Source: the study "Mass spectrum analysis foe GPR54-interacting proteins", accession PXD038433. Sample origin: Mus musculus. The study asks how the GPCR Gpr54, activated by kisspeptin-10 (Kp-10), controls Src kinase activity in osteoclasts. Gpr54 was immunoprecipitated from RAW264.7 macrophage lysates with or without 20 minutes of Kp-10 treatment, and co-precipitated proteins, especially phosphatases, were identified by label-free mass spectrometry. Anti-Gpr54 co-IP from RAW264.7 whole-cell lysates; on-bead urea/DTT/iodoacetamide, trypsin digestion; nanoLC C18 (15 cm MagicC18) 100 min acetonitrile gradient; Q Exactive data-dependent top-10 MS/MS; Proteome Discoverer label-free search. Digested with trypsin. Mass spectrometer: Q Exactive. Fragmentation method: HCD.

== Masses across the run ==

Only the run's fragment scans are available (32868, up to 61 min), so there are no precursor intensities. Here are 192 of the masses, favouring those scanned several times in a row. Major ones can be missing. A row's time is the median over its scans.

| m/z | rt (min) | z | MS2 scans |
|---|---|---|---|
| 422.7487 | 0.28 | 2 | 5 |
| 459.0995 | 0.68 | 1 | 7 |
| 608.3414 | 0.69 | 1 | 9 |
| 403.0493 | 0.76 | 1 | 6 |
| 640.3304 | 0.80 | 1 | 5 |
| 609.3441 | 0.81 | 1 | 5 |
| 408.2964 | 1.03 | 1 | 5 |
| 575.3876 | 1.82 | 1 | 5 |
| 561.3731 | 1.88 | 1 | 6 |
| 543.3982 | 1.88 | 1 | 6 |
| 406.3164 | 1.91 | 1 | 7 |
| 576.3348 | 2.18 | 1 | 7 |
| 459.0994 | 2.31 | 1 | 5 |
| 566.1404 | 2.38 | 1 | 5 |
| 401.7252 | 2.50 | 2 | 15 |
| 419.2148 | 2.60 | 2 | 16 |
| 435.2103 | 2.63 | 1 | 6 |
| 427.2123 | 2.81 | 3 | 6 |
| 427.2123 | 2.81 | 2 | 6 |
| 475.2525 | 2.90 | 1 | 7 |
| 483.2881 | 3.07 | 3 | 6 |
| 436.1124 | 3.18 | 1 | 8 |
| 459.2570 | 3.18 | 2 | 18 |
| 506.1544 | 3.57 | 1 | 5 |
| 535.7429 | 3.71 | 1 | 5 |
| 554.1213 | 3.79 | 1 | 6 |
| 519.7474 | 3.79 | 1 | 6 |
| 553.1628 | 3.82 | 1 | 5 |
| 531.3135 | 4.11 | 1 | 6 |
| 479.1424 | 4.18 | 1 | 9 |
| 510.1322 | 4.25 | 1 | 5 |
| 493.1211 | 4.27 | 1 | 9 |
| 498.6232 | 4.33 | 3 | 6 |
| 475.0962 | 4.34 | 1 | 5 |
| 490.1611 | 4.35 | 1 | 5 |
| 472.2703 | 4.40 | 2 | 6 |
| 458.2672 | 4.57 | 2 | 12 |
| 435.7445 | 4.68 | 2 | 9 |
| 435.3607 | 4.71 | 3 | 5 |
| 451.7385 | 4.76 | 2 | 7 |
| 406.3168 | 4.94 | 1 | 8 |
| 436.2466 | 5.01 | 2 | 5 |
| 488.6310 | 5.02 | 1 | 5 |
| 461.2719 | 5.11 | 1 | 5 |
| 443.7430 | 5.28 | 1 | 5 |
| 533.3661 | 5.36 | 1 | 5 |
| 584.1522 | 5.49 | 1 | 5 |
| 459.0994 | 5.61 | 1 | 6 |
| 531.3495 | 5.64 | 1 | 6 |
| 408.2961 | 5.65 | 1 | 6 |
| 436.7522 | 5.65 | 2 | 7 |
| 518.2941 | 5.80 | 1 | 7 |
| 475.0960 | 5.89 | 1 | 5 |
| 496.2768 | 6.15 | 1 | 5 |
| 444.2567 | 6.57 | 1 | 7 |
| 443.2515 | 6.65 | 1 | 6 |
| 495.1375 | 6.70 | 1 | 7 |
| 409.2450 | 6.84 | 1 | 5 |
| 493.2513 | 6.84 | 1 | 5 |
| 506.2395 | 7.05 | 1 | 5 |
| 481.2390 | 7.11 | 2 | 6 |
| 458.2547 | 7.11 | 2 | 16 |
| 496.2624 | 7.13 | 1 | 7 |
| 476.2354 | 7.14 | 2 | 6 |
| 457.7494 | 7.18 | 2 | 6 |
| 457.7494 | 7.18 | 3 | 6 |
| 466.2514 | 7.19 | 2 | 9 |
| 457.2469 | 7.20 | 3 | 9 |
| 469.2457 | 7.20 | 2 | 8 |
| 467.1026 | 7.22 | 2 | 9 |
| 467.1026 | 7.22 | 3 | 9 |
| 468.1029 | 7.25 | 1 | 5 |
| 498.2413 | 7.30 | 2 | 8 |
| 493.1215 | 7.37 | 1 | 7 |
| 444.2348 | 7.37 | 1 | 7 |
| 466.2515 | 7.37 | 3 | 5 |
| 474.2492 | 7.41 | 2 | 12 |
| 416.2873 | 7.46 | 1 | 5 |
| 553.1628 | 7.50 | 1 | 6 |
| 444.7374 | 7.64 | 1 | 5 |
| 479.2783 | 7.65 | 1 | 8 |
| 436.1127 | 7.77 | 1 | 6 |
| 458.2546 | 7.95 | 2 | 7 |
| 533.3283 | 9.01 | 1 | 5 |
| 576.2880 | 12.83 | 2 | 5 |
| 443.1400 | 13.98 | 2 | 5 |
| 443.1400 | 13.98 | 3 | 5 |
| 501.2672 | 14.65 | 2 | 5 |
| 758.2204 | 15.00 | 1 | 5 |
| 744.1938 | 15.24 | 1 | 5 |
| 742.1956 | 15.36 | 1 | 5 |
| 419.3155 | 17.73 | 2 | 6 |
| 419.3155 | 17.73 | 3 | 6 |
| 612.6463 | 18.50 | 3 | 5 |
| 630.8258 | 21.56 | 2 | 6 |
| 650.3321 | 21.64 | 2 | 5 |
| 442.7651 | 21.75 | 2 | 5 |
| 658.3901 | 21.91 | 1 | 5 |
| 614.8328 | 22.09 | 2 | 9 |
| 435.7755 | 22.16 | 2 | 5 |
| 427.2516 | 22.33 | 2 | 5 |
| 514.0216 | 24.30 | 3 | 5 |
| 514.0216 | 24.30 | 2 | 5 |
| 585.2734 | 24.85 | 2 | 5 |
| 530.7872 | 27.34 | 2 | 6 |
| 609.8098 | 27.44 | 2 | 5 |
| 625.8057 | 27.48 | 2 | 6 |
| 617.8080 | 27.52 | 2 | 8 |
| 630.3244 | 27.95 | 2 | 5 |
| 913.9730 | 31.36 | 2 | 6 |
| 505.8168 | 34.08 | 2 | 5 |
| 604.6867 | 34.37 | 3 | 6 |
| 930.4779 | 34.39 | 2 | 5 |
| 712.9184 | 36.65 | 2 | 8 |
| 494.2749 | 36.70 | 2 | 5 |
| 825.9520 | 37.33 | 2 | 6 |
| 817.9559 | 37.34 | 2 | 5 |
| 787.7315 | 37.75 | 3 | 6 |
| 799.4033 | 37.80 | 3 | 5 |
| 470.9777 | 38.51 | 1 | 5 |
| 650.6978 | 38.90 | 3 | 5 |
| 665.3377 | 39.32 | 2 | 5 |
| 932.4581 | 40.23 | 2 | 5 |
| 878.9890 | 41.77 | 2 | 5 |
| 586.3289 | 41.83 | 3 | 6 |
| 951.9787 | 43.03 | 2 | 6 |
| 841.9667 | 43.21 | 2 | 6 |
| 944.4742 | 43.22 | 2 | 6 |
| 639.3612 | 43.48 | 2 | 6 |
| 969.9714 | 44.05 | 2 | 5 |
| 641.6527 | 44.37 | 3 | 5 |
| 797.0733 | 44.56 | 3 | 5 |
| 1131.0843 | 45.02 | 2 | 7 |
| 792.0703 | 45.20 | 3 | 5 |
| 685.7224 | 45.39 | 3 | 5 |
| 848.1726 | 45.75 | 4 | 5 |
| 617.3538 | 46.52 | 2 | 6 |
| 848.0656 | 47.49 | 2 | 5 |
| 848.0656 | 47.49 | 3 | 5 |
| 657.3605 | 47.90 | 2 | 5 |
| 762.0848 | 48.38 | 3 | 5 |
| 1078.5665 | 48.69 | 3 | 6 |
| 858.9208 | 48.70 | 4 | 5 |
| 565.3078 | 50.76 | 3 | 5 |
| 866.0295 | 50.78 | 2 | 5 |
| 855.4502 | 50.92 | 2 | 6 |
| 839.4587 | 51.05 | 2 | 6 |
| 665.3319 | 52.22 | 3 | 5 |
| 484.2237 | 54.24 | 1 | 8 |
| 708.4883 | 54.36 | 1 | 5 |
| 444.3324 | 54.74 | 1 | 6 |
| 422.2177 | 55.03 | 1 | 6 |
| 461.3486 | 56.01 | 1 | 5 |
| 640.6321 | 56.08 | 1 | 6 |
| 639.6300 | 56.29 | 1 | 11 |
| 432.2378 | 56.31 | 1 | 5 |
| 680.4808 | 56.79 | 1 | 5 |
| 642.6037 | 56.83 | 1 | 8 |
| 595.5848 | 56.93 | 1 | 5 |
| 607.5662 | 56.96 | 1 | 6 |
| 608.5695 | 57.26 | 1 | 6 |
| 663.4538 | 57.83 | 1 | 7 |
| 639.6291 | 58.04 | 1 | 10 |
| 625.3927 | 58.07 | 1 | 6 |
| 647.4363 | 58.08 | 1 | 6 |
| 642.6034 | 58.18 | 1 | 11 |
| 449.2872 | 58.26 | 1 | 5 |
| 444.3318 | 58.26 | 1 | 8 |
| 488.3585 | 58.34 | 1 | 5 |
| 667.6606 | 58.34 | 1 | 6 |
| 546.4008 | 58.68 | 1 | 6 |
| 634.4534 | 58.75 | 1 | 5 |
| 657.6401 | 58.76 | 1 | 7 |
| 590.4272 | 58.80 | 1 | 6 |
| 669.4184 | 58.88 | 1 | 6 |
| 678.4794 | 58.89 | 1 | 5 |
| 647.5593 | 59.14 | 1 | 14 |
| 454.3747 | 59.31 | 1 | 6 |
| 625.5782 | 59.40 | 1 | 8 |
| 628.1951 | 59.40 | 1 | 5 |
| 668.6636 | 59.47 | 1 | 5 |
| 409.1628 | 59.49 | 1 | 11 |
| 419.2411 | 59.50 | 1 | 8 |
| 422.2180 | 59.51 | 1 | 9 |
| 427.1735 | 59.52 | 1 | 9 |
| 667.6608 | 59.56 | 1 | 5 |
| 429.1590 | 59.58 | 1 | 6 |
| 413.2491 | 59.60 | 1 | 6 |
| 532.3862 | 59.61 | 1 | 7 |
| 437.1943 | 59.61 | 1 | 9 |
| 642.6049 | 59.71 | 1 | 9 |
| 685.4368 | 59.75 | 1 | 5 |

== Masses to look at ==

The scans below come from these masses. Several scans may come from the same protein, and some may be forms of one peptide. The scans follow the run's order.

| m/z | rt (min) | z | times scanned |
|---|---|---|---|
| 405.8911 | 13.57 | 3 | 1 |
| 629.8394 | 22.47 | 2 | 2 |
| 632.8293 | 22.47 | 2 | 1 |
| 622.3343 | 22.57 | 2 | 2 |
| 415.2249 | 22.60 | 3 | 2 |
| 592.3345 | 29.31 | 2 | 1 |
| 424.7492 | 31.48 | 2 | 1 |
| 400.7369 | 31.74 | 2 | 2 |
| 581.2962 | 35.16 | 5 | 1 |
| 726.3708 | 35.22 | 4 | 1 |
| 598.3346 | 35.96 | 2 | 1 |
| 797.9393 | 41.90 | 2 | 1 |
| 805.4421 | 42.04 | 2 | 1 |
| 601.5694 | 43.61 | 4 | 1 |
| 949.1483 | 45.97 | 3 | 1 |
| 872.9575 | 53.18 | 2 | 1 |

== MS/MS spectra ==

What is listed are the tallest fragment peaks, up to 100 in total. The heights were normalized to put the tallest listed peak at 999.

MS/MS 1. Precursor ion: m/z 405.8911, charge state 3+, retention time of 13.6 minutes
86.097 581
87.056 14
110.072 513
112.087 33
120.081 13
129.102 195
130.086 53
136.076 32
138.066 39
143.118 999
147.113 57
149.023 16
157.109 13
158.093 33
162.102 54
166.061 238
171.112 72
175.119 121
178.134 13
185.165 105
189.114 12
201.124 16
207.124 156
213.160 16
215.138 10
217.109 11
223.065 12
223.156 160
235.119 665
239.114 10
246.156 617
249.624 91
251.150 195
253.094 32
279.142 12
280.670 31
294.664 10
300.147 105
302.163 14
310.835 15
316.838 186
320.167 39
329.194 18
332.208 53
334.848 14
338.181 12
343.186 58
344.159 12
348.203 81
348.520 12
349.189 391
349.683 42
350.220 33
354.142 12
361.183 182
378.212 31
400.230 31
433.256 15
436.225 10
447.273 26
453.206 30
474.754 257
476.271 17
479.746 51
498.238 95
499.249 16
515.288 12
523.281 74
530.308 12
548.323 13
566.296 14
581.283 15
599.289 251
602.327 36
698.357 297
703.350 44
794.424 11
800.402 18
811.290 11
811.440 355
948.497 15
Best hit: GIPHLVTHDAR 99%
Matched peaks:
m/z 143.118: a2
m/z 235.119: internal-PH
m/z 246.156: y2
m/z 86.097: L/I immonium
m/z 110.072: H immonium
m/z 349.189: y9(3+)
m/z 811.440: y7
m/z 698.357: y6
m/z 474.754: y8(2+)
m/z 599.289: y5
m/z 251.150: internal-HL
m/z 316.838: y8(3+)
m/z 361.183: y3
m/z 223.156: internal-HL-CO
m/z 207.124: internal-PH-CO
m/z 175.119: y1
m/z 300.147: y5(2+)
m/z 185.165: internal-LV-CO
m/z 498.238: y4
m/z 249.624: y4(2+)
m/z 348.203: internal-IPH
m/z 523.281: y9(2+)
m/z 171.112: b2
m/z 349.683: y6(2+)
m/z 112.087: R-NH3 immonium
m/z 350.220: internal-HLV
m/z 158.093: y1-NH3
m/z 253.094: internal-HD
m/z 453.206: internal-VTHD
m/z 447.273: internal-PHLV
m/z 213.160: internal-LV
m/z 201.124: internal-VT
m/z 581.283: y5-H2O
m/z 948.497: y8
m/z 548.323: internal-PHLVT
m/z 157.109: y1-H2O
m/z 354.142: internal-THD
m/z 344.159: y3-NH3
m/z 338.181: internal-VTH
m/z 239.114: internal-TH

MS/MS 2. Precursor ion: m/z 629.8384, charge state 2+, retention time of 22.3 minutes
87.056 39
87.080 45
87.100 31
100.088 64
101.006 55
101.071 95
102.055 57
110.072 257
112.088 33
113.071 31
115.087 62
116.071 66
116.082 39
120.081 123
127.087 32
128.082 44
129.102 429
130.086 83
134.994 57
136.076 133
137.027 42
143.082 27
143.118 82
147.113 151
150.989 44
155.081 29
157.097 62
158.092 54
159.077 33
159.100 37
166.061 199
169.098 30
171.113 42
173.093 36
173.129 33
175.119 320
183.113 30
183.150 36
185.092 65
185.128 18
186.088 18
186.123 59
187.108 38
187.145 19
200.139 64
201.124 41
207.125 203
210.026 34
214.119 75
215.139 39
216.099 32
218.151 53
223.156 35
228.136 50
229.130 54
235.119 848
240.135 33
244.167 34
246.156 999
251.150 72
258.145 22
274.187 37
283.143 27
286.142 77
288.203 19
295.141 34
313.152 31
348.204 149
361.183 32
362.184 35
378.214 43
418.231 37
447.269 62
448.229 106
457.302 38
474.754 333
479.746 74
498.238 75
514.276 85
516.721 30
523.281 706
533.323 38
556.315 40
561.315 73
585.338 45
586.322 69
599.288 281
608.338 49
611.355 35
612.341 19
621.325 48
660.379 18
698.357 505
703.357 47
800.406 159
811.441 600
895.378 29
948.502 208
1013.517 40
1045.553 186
Against scan 1, the neutral mass is about 43.01 Da heavier. The peaks in common include that scan's y3, y4, y5, y6, y7, y8, y8(2+) and y9(2+). Shifted by that mass: scan 1's b2 to 214.119.
Best hit: [Carbamyl]-GIPHLVTHDAR 80%; something unlisted 20%
Matched peaks:
m/z 246.156: y2
m/z 235.119: internal-PH
m/z 523.281: y9(2+)
m/z 811.441: y7
m/z 698.357: y6
m/z 474.754: y8(2+)
m/z 175.119: y1
m/z 599.288: y5
m/z 110.072: H immonium
m/z 948.502: y8
m/z 207.125: internal-PH-CO
m/z 1045.553: y9
m/z 348.204: internal-IPH
m/z 448.229: b4
m/z 514.276: y9-H2O(2+)
m/z 498.238: y4
m/z 214.119: b2
m/z 561.315: b5
m/z 251.150: internal-HL
m/z 447.269: internal-PHLV
m/z 186.123: a2
m/z 158.092: y1-NH3
m/z 229.130: y2-NH3
m/z 621.325: precursor-NH3(2+)
m/z 201.124: internal-VT
m/z 1013.517: b9
m/z 533.323: a5
m/z 223.156: internal-HL-CO
m/z 112.088: R-NH3 immonium
m/z 173.129: internal-VT-CO
m/z 361.183: y3
m/z 183.113: internal-VT-H2O
m/z 660.379: b6

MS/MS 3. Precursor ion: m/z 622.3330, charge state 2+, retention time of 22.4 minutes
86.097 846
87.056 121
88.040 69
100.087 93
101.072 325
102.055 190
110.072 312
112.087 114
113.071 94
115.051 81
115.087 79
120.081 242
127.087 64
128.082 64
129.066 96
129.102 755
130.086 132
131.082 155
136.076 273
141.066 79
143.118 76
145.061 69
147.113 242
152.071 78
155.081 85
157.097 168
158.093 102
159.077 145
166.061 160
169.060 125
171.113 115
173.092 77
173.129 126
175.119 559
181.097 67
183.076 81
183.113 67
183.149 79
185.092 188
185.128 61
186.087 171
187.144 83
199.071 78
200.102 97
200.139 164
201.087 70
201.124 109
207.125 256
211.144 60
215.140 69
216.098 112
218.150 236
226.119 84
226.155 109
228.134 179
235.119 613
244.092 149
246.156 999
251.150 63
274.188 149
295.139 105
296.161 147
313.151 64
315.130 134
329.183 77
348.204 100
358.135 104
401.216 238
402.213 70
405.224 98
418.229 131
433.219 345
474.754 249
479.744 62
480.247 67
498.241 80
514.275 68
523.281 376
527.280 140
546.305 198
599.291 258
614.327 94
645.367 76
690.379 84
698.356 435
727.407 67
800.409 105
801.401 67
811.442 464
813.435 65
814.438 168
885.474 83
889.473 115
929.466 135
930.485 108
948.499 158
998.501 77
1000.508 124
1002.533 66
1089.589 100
Relative to scan 1, the neutral mass is about 28.00 Da heavier. Recurring here: scan 1's y2, y4, y5, y6, y7, y8, y8(2+) and y9(2+).
Best hit: [Formyl]-GIPHLVTHDAR 90%
Matched peaks:
m/z 246.156: y2
m/z 86.097: L/I immonium
m/z 175.119: y1
m/z 811.442: y7
m/z 698.356: y6
m/z 523.281: y9(2+)
m/z 433.219: b4
m/z 110.072: H immonium
m/z 599.291: y5
m/z 474.754: y8(2+)
m/z 546.305: b5
m/z 948.499: y8
m/z 296.161: b3
m/z 171.113: a2
m/z 112.087: R-NH3 immonium
m/z 930.485: y8-H2O
m/z 158.093: y1-NH3
m/z 348.204: internal-IPH
m/z 405.224: a4
m/z 498.241: y4
m/z 998.501: b9
m/z 645.367: b6
m/z 88.040: D immonium
m/z 514.275: y9-H2O(2+)
m/z 181.097: b2-H2O

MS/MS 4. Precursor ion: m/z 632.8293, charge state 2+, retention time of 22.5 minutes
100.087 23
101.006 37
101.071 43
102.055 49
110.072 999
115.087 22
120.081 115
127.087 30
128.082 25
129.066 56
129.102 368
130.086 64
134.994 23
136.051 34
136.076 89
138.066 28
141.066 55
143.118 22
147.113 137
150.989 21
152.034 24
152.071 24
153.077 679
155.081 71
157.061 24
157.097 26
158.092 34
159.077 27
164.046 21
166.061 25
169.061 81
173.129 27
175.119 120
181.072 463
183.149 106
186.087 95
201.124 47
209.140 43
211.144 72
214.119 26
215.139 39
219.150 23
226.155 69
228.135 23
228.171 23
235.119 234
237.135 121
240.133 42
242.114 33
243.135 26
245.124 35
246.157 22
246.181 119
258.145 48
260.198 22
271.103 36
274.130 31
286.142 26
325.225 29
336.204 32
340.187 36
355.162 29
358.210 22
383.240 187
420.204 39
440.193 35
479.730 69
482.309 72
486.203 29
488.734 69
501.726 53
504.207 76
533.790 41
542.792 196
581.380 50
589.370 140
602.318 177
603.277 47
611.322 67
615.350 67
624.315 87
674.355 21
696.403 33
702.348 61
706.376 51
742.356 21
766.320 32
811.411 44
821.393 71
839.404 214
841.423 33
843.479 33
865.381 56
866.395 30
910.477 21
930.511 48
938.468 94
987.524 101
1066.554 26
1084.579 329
Best hit: [Carbamyl]-HPGSFDVVHVK 90%
Matched peaks:
m/z 110.072: H immonium
m/z 153.077: a1
m/z 181.072: b1
m/z 129.102: y1-H2O
m/z 1084.579: y10
m/z 542.792: y10(2+)
m/z 383.240: y3
m/z 147.113: y1
m/z 237.135: internal-VH
m/z 246.181: y2
m/z 120.081: F immonium
m/z 987.524: y9
m/z 624.315: precursor-NH3(2+)
m/z 504.207: internal-PGSFD
m/z 482.309: y4
m/z 155.081: internal-PG
m/z 130.086: y1-NH3
m/z 581.380: y5
m/z 930.511: y8
m/z 603.277: internal-PGSFDV
m/z 209.140: internal-VH-CO
m/z 533.790: y10-H2O(2+)
m/z 843.479: y7
m/z 696.403: y6
m/z 242.114: internal-PGS
m/z 336.204: internal-VVH
m/z 127.087: internal-PG-CO
m/z 228.171: y2-H2O

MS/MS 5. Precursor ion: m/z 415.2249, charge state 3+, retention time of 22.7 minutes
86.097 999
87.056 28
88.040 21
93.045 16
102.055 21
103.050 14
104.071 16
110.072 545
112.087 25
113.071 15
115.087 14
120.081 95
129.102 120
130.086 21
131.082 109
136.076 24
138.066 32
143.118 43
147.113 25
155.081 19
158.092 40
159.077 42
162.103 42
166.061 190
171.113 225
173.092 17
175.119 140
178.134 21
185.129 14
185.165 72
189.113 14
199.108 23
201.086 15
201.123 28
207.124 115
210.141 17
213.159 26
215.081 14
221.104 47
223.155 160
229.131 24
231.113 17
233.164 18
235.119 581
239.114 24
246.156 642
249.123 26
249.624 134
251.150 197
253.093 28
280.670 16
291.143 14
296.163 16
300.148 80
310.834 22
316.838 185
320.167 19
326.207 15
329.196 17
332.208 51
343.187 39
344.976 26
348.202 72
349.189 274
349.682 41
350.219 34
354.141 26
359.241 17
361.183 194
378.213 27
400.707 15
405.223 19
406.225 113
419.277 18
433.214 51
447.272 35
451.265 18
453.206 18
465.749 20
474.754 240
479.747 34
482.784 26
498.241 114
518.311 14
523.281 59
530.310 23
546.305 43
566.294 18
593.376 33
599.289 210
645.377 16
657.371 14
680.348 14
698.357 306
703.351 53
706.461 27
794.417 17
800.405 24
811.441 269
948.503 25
Same neutral mass as scan 3, at another charge and at about the same time. Shared peaks include that scan's y2, y4, y5, y6, y7, y8, y8(2+) and y9(2+).
Best hit: [Formyl]-GIPHLVTHDAR 85%; something unlisted 15%
Matched peaks:
m/z 86.097: L/I immonium
m/z 246.156: y2
m/z 235.119: internal-PH
m/z 110.072: H immonium
m/z 698.357: y6
m/z 349.189: y9(3+)
m/z 811.441: y7
m/z 474.754: y8(2+)
m/z 171.113: a2
m/z 599.289: y5
m/z 251.150: internal-HL
m/z 361.183: y3
m/z 316.838: y8(3+)
m/z 223.155: internal-HL-CO
m/z 175.119: y1
m/z 249.624: y4(2+)
m/z 207.124: internal-PH-CO
m/z 498.241: y4
m/z 406.225: y7(2+)
m/z 300.148: y5(2+)
m/z 348.202: internal-IPH
m/z 185.165: internal-LV-CO
m/z 523.281: y9(2+)
m/z 221.104: internal-TH-H2O
m/z 546.305: b5
m/z 349.682: y6(2+)
m/z 158.092: y1-NH3
m/z 447.272: internal-PHLV
m/z 350.219: internal-HLV
m/z 253.093: internal-HD
m/z 201.123: internal-VT
m/z 354.141: internal-THD
m/z 213.159: internal-LV
m/z 112.087: R-NH3 immonium
m/z 948.503: y8
m/z 229.131: y2-NH3
m/z 239.114: internal-TH
m/z 199.108: b2
m/z 88.040: D immonium
m/z 465.749: y8-H2O(2+)
m/z 453.206: internal-VTHD
m/z 451.265: internal-HLVT
m/z 794.417: y7-NH3
m/z 296.163: b3
m/z 645.377: b6
m/z 518.311: a5
m/z 291.143: y5-H2O(2+)
m/z 680.348: y6-H2O

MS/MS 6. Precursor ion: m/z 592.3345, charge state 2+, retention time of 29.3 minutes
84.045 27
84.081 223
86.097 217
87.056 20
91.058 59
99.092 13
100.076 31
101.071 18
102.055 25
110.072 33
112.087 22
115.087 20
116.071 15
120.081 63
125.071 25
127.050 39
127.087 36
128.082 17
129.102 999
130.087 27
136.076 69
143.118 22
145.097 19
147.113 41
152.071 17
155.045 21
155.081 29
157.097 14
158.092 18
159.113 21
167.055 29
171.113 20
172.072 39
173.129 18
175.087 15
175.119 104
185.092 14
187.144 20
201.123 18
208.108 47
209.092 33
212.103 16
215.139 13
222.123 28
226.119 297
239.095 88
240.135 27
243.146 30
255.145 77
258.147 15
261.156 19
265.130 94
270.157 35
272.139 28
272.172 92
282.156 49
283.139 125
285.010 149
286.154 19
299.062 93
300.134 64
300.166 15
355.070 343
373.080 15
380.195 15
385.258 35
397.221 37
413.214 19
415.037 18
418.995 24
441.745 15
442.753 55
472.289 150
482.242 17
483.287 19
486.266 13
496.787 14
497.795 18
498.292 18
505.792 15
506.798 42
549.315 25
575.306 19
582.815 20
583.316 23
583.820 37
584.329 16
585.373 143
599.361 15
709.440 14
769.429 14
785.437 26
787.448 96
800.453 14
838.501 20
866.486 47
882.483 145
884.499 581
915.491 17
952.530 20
Best hit: GNKPW[Oxidation]ISLPR 75%; something unlisted 25%
Matched peaks:
m/z 884.499: y7
m/z 84.081: K-NH3 immonium
m/z 86.097: L/I immonium
m/z 472.289: y4
m/z 585.373: y5
m/z 283.139: b3-NH3
m/z 175.119: y1
m/z 787.448: y6
m/z 272.172: y2
m/z 255.145: y2-NH3
m/z 442.753: y7(2+)
m/z 282.156: b3-H2O
m/z 866.486: y7-H2O
m/z 506.798: y8(2+)
m/z 172.072: b2
m/z 583.820: precursor-NH3(2+)
m/z 397.221: b4
m/z 385.258: y3
m/z 112.087: R-NH3 immonium
m/z 155.045: b2-NH3
m/z 87.056: N immonium
m/z 498.292: y8-NH3(2+)
m/z 158.092: y1-NH3
m/z 497.795: y8-H2O(2+)
m/z 300.166: b3
m/z 380.195: b4-NH3
m/z 769.429: y6-H2O

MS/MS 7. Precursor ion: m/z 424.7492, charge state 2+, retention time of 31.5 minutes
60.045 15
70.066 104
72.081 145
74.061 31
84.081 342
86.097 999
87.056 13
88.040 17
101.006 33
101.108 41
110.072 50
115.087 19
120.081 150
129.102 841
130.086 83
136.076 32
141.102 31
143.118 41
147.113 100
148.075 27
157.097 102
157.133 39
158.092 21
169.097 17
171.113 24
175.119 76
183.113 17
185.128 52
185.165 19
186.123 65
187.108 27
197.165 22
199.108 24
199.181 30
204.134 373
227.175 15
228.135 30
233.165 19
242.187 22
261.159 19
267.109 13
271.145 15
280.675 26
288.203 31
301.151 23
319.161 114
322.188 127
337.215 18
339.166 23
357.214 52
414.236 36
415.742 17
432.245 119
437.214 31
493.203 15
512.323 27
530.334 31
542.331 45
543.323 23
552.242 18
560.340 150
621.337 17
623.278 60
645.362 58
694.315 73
Best hit: [Formyl]-FIKIDGK 85%; something unlisted 15%
Matched peaks:
m/z 86.097: L/I immonium
m/z 129.102: y1-H2O
m/z 204.134: y2
m/z 84.081: K-NH3 immonium
m/z 560.340: y5
m/z 120.081: F immonium
m/z 432.245: y4
m/z 319.161: y3
m/z 147.113: y1
m/z 130.086: y1-NH3
m/z 186.123: y2-H2O
m/z 645.362: b5
m/z 357.214: internal-KID
m/z 542.331: y5-H2O
m/z 101.108: K immonium
m/z 414.236: y4-H2O
m/z 530.334: b4
m/z 512.323: b4-H2O
m/z 187.108: y2-NH3
m/z 148.075: a1
m/z 280.675: y5(2+)
m/z 301.151: y3-H2O
m/z 242.187: internal-IK
m/z 261.159: a2
m/z 337.215: y6(2+)
m/z 415.742: precursor-H2O(2+)
m/z 88.040: D immonium
m/z 271.145: b2-H2O

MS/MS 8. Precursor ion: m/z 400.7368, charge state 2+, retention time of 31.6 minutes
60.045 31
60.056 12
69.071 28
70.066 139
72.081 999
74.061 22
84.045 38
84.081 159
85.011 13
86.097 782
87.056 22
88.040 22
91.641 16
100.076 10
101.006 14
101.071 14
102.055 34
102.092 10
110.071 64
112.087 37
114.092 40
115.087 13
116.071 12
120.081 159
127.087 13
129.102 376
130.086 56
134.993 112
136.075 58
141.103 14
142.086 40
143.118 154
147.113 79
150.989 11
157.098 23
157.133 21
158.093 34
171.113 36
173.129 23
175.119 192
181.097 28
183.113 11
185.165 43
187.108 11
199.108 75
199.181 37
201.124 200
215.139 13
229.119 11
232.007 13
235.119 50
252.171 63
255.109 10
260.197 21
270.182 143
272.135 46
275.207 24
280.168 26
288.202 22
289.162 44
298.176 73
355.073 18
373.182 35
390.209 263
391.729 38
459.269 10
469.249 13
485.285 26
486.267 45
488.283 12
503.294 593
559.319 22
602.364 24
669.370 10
Best hit: [Formyl]-IGVITNR 85%; something unlisted 15%
Matched peaks:
m/z 72.081: V immonium
m/z 86.097: L/I immonium
m/z 503.294: y4
m/z 129.102: internal-GV-CO
m/z 390.209: y3
m/z 175.119: y1
m/z 270.182: a3
m/z 199.108: b2
m/z 298.176: b3
m/z 272.135: y2-NH3
m/z 486.267: y4-NH3
m/z 289.162: y2
m/z 114.092: a1
m/z 142.086: b1
m/z 391.729: precursor-H2O(2+)
m/z 112.087: R-NH3 immonium
m/z 171.113: a2
m/z 373.182: y3-NH3
m/z 158.093: y1-NH3
m/z 181.097: b2-H2O
m/z 280.168: b3-H2O
m/z 485.285: y4-H2O
m/z 602.364: y5
m/z 157.098: internal-GV
m/z 74.061: T immonium
m/z 87.056: N immonium
m/z 215.139: internal-IT

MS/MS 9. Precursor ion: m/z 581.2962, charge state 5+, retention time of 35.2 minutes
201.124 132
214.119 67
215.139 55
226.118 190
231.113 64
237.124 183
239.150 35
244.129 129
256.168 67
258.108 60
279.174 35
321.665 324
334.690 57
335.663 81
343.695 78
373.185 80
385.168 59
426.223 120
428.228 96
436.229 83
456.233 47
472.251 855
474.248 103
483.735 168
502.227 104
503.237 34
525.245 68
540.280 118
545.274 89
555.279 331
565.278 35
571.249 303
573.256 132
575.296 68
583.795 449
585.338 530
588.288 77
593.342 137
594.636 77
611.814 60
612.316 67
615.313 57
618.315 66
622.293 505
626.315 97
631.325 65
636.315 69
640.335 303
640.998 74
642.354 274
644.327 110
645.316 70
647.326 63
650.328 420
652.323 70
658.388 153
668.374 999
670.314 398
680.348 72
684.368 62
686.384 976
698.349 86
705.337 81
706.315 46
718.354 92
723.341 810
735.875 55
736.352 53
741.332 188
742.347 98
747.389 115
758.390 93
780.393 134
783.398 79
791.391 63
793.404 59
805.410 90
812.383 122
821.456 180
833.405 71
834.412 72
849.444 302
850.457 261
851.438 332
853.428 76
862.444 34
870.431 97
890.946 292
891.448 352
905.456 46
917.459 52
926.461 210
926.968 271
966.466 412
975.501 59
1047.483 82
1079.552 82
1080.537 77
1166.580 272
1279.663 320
Best hit: no confident match

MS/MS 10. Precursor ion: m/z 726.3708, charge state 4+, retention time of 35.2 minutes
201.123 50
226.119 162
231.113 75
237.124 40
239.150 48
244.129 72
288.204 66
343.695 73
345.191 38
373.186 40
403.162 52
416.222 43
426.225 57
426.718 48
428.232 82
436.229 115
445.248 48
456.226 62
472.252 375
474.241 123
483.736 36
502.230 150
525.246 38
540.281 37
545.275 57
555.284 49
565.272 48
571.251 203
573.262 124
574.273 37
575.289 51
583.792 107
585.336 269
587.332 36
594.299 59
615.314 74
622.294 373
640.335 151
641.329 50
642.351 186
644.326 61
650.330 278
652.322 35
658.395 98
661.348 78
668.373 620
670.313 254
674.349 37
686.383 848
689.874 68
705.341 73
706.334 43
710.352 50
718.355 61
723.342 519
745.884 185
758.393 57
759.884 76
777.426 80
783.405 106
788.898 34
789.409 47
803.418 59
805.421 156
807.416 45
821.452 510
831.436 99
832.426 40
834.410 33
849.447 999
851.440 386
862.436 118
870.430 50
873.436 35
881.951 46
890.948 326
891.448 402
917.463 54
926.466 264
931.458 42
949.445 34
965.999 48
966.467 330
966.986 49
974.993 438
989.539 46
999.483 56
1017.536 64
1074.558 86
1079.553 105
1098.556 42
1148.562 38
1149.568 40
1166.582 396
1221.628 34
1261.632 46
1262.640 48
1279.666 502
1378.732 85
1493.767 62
Best hit: not identified

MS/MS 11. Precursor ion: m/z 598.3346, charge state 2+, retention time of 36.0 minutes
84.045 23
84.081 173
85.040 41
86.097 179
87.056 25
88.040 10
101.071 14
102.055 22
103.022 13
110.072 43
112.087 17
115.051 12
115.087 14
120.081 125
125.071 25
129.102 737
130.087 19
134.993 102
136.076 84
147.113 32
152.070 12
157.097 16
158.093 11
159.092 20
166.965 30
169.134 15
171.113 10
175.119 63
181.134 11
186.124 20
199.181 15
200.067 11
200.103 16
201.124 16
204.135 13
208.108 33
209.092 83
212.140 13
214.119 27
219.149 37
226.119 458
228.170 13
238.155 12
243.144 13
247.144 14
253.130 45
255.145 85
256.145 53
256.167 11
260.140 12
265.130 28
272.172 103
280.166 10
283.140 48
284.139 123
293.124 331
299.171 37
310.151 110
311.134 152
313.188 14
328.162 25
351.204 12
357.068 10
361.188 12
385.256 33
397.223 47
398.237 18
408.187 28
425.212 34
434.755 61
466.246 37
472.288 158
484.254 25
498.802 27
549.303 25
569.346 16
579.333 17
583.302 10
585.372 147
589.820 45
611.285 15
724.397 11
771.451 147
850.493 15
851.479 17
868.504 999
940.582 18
Best hit: [Formyl]-GNKPWISLPR 85%; something unlisted 15%
Matched peaks:
m/z 868.504: y7
m/z 86.097: L/I immonium
m/z 84.081: K-NH3 immonium
m/z 472.288: y4
m/z 311.134: b3-NH3
m/z 771.451: y6
m/z 585.372: y5
m/z 284.139: internal-PW
m/z 310.151: b3-H2O
m/z 272.172: y2
m/z 255.145: y2-NH3
m/z 175.119: y1
m/z 434.755: y7(2+)
m/z 256.145: internal-PW-CO
m/z 397.223: a4
m/z 589.820: precursor-NH3(2+)
m/z 425.212: b4
m/z 385.256: y3
m/z 408.187: b4-NH3
m/z 498.802: y8(2+)
m/z 87.056: N immonium
m/z 484.254: internal-PWIS
m/z 328.162: b3
m/z 159.092: W immonium
m/z 851.479: y7-NH3
m/z 112.087: R-NH3 immonium
m/z 201.124: internal-IS
m/z 850.493: y7-H2O
m/z 243.144: internal-NK
m/z 158.093: y1-NH3
m/z 200.067: b2

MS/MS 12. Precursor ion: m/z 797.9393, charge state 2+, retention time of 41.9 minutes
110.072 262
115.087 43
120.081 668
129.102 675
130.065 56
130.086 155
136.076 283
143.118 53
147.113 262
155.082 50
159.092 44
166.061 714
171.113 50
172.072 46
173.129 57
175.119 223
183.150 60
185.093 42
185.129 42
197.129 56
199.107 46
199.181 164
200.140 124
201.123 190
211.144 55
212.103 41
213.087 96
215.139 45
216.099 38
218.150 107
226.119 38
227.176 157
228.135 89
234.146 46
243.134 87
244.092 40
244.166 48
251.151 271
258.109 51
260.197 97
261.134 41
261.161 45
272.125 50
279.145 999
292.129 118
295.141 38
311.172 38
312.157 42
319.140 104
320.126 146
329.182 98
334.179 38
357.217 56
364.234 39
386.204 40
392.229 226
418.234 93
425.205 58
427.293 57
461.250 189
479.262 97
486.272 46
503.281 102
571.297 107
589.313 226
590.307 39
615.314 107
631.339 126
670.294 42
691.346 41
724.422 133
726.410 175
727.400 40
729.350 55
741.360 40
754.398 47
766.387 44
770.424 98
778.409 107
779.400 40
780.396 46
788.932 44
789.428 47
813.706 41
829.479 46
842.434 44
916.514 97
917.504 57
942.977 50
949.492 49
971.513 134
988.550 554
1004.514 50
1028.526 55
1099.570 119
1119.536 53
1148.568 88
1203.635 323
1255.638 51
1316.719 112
Best hit: [Formyl]-HLLSQPLFQENLK 90%
Matched peaks:
m/z 279.145: b2
m/z 166.061: b1
m/z 129.102: y1-H2O
m/z 120.081: F immonium
m/z 988.550: y8
m/z 1203.635: y10
m/z 251.151: a2
m/z 110.072: H immonium
m/z 147.113: y1
m/z 392.229: b3
m/z 589.313: b5-H2O
m/z 201.123: internal-LS
m/z 461.250: b4-H2O
m/z 199.181: internal-LL-CO
m/z 227.176: internal-LL
m/z 130.086: y1-NH3
m/z 971.513: y8-NH3
m/z 631.339: y5
m/z 200.140: internal-NL-CO
m/z 1099.570: y9-NH3
m/z 1316.719: y11
m/z 615.314: internal-PLFQE
m/z 778.409: y6
m/z 503.281: y4
m/z 329.182: internal-LSQ
m/z 479.262: b4
m/z 260.197: y2
m/z 228.135: internal-NL
m/z 183.150: internal-PL-CO
m/z 173.129: internal-LS-CO
m/z 357.217: y3-NH3
m/z 211.144: internal-PL
m/z 258.109: internal-QE
m/z 789.428: precursor-H2O(2+) M+1
m/z 486.272: internal-QPLF
m/z 261.161: internal-LF
m/z 788.932: precursor-H2O(2+)
m/z 261.134: b2-H2O
m/z 244.092: internal-EN
m/z 364.234: a3
m/z 216.099: internal-SQ
m/z 311.172: internal-LSQ-H2O
m/z 226.119: internal-QP

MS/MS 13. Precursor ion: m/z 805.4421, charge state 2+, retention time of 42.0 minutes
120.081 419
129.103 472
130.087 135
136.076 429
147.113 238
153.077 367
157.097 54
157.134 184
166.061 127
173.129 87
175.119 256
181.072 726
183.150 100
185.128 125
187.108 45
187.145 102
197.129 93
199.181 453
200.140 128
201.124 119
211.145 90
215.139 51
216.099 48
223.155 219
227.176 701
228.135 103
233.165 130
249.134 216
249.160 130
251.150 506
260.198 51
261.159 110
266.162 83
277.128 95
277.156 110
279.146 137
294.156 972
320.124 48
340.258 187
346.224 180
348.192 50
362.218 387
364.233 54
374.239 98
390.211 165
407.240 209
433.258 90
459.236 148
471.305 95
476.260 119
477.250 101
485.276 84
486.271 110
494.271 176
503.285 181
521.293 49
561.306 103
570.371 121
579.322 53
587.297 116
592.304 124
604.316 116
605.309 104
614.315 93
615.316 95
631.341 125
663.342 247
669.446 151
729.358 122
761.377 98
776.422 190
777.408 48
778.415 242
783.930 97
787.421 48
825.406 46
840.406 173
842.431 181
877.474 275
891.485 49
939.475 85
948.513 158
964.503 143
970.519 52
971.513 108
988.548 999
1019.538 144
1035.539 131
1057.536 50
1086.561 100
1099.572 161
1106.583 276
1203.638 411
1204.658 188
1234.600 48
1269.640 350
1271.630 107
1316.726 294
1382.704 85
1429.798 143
Against scan 12, the neutral mass is about 15.01 Da heavier. Shared peaks include scan 12's y1, y2, y4, y5, y6, y8, y10 and y11. Shifted by that mass: that scan's b1 to 181.072, b2 to 294.156, b3 to 407.240, b4 to 494.271.
Best hit: [Carbamyl]-HLLSQPLFQENLK 90%
Matched peaks:
m/z 988.548: y8
m/z 294.156: b2
m/z 181.072: b1
m/z 129.103: y1-H2O
m/z 120.081: F immonium
m/z 1203.638: y10
m/z 153.077: a1
m/z 1316.726: y11
m/z 778.415: y6
m/z 147.113: y1
m/z 407.240: b3
m/z 503.285: y4
m/z 494.271: b4
m/z 1099.572: y9-NH3
m/z 1429.798: y12
m/z 130.087: y1-NH3
m/z 631.341: y5
m/z 729.358: internal-PLFQEN
m/z 476.260: b4-H2O
m/z 604.316: b5-H2O
m/z 486.271: y8-NH3(2+)
m/z 971.513: y8-NH3
m/z 605.309: b5-NH3
m/z 374.239: y3
m/z 761.377: y6-NH3
m/z 615.316: internal-PLFQE
m/z 614.315: y5-NH3
m/z 485.276: y4-H2O
m/z 266.162: a2
m/z 970.519: y8-H2O
m/z 260.198: y2
m/z 891.485: y7

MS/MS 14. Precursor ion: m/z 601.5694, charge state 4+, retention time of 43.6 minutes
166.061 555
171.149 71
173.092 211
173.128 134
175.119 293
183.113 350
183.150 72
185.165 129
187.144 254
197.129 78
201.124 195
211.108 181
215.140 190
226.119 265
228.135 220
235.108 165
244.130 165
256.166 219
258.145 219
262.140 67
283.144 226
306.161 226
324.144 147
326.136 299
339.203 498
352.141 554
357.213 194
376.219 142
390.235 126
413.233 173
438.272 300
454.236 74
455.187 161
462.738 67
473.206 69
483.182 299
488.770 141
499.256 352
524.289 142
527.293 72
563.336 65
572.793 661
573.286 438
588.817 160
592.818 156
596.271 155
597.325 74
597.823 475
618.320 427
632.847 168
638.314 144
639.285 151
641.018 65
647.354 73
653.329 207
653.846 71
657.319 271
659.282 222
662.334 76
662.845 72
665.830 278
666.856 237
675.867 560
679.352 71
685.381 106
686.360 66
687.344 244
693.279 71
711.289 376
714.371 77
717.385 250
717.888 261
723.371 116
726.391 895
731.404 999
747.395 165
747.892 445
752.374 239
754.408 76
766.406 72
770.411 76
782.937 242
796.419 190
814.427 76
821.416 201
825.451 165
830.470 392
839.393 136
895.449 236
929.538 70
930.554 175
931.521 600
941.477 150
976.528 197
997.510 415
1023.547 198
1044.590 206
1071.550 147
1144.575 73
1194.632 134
Best hit: [Formyl]-HWMLDKLTGVFAPRPSTGPHK 75%; something unlisted 25%
Matched peaks:
m/z 726.391: y14(2+)
m/z 675.867: y13(2+)
m/z 166.061: b1
m/z 352.141: b2
m/z 597.823: y11(2+)
m/z 711.289: b5
m/z 483.182: b3
m/z 717.888: y14-NH3(2+)
m/z 717.385: y14-H2O(2+)
m/z 782.937: y15(2+)
m/z 666.856: y13-H2O(2+)
m/z 258.145: internal-TGV
m/z 976.528: y9
m/z 357.213: internal-LDK
m/z 455.187: a3
m/z 588.817: y11-H2O(2+)
m/z 596.271: b4
m/z 324.144: a2
m/z 524.289: y10(2+)
m/z 488.770: y9(2+)
m/z 839.393: b6
m/z 1194.632: y11
m/z 723.371: y7
m/z 714.371: b12(2+)
m/z 647.354: y12(2+)
m/z 693.279: b5-H2O
m/z 641.018: y18(3+)

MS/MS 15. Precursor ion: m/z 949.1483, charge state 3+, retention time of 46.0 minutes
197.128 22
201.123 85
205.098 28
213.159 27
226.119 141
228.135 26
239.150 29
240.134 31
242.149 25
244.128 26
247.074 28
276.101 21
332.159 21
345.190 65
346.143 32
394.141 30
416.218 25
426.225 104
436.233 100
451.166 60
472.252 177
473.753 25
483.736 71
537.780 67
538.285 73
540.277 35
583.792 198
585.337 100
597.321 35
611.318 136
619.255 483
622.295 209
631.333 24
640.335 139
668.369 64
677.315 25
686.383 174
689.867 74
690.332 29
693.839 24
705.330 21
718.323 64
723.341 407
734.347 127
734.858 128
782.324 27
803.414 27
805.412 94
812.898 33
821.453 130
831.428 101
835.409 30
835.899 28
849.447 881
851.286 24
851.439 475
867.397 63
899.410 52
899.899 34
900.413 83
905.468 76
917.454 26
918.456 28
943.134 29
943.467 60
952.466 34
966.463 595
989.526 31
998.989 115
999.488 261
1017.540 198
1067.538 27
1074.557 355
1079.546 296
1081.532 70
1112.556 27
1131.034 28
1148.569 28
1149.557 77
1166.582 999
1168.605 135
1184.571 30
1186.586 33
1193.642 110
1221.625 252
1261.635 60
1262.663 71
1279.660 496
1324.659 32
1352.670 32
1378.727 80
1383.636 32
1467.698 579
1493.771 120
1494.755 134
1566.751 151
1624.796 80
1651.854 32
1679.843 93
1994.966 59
Best hit: VRTDITYPAGFMDVISIDKTGENFR 99%
Matched peaks:
m/z 1166.582: y10
m/z 849.447: b7
m/z 966.463: y8
m/z 1467.698: b13
m/z 1279.660: y11
m/z 619.255: internal-PAGFMD
m/z 851.439: y7
m/z 723.341: y6
m/z 1074.557: b10
m/z 1079.546: y9
m/z 999.488: y18(2+) M+1
m/z 1221.625: b11
m/z 622.295: y5
m/z 583.792: y10(2+)
m/z 1017.540: b9
m/z 472.252: b4
m/z 686.383: b6
m/z 1566.751: b14
m/z 226.119: internal-PAG
m/z 640.335: y11(2+)
m/z 611.318: b11(2+)
m/z 821.453: a7
m/z 734.347: b13(2+)
m/z 1493.771: y13
m/z 998.989: y18(2+)
m/z 426.225: y7(2+)
m/z 831.428: b7-H2O
m/z 436.233: y3
m/z 585.337: b5
m/z 1679.843: b15
m/z 201.123: internal-IS
m/z 1378.727: y12
m/z 1624.796: y14
m/z 1149.557: y10-NH3
m/z 689.867: y12(2+)
m/z 538.285: b10(2+) M+1
m/z 483.736: y8(2+)
m/z 537.780: b10(2+)
m/z 668.369: b6-H2O
m/z 943.467: precursor-NH3(3+)
m/z 1261.635: y11-H2O
m/z 451.166: internal-GFMD
m/z 1994.966: b18
m/z 540.277: y9(2+)
m/z 812.898: y14(2+)
m/z 1352.670: b12
m/z 346.143: internal-MDV
m/z 1651.854: a15
m/z 394.141: internal-FMD
m/z 943.134: precursor-H2O(3+)
m/z 239.150: b2-NH3
m/z 247.074: internal-MD
m/z 1148.569: y10-H2O
m/z 205.098: internal-GF
m/z 1131.034: y20(2+)
m/z 1112.556: b20(2+)
m/z 213.159: internal-VI
m/z 244.128: internal-DK
m/z 416.218: b7-H2O(2+)
m/z 473.753: b8(2+)
m/z 631.333: y11-H2O(2+)
m/z 332.159: internal-YPA
m/z 705.330: y6-H2O

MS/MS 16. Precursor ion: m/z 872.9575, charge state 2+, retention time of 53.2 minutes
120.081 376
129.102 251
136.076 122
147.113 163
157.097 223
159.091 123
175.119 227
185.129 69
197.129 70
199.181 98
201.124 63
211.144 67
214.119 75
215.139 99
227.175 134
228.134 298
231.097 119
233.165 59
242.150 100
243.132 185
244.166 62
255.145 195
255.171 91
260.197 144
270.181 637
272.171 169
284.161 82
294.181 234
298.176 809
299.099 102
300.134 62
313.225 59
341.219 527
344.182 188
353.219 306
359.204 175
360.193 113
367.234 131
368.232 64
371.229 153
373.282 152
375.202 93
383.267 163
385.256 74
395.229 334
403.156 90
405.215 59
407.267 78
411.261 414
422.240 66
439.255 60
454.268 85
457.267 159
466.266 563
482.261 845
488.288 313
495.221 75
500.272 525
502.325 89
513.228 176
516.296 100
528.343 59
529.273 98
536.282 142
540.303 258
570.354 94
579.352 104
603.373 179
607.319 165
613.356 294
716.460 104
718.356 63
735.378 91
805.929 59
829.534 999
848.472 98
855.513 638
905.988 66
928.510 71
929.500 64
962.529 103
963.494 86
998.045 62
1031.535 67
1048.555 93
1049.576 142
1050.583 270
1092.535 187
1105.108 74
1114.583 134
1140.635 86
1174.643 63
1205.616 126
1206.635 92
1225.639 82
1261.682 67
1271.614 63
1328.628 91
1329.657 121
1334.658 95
Best hit: [Formyl]-GVLLEIEDLQANQFK 75%; something unlisted 25%
Matched peaks:
m/z 298.176: b3
m/z 270.181: a3
m/z 411.261: b4
m/z 120.081: F immonium
m/z 540.303: b5
m/z 129.102: y1-H2O
m/z 294.181: y2
m/z 157.097: a2
m/z 1092.535: y9
m/z 607.319: y5
m/z 383.267: a4
m/z 147.113: y1
m/z 536.282: y4
m/z 1205.616: y10
m/z 1334.658: y11
m/z 735.378: y6
m/z 963.494: y8
m/z 422.240: y3
m/z 718.356: y6-NH3
m/z 405.215: y3-NH3

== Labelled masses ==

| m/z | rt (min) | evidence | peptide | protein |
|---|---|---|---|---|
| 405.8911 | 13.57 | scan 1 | GIPHLVTHDAR | Rps4x |
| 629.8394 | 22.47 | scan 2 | [Carbamyl]-GIPHLVTHDAR (uncertain) | Rps4x, if the peptide is right |
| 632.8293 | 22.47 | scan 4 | [Carbamyl]-HPGSFDVVHVK | Rps4x |
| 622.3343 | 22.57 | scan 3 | [Formyl]-GIPHLVTHDAR | Rps4x |
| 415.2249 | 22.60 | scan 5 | [Formyl]-GIPHLVTHDAR | Rps4x |
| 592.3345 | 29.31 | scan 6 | GNKPW[Oxidation]ISLPR (uncertain) | Rps4x, if the peptide is right |
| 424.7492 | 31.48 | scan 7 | [Formyl]-FIKIDGK | Rps4x |
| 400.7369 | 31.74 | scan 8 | [Formyl]-IGVITNR | Rps4x |
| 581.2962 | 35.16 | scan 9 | unlabelled | - |
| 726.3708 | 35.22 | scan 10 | unlabelled | - |
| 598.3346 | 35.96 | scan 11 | [Formyl]-GNKPWISLPR | Rps4x |
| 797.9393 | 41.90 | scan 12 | [Formyl]-HLLSQPLFQENLK | Ddx24 |
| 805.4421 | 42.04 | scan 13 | [Carbamyl]-HLLSQPLFQENLK | Ddx24 |
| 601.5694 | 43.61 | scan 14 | [Formyl]-HWMLDKLTGVFAPRPSTGPHK (uncertain) | Rps4x, if the peptide is right |
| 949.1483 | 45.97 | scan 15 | VRTDITYPAGFMDVISIDKTGENFR | Rps4x |
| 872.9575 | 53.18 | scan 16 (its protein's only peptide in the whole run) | [Formyl]-GVLLEIEDLQANQFK (uncertain) | Iqgap1, if the peptide is right (rests on one peptide) |

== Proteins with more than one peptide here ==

- Scans 1, 3, 4, 5, 7, 8, 11 and 15: 6 peptides of Small ribosomal subunit protein eS4 (Rps4x, P62702). These scans cover residues 69-100, 135-145, 192-198, 201-211 and 231-240 of its 263 residues. Scans 2, 6 and 14 may belong here too.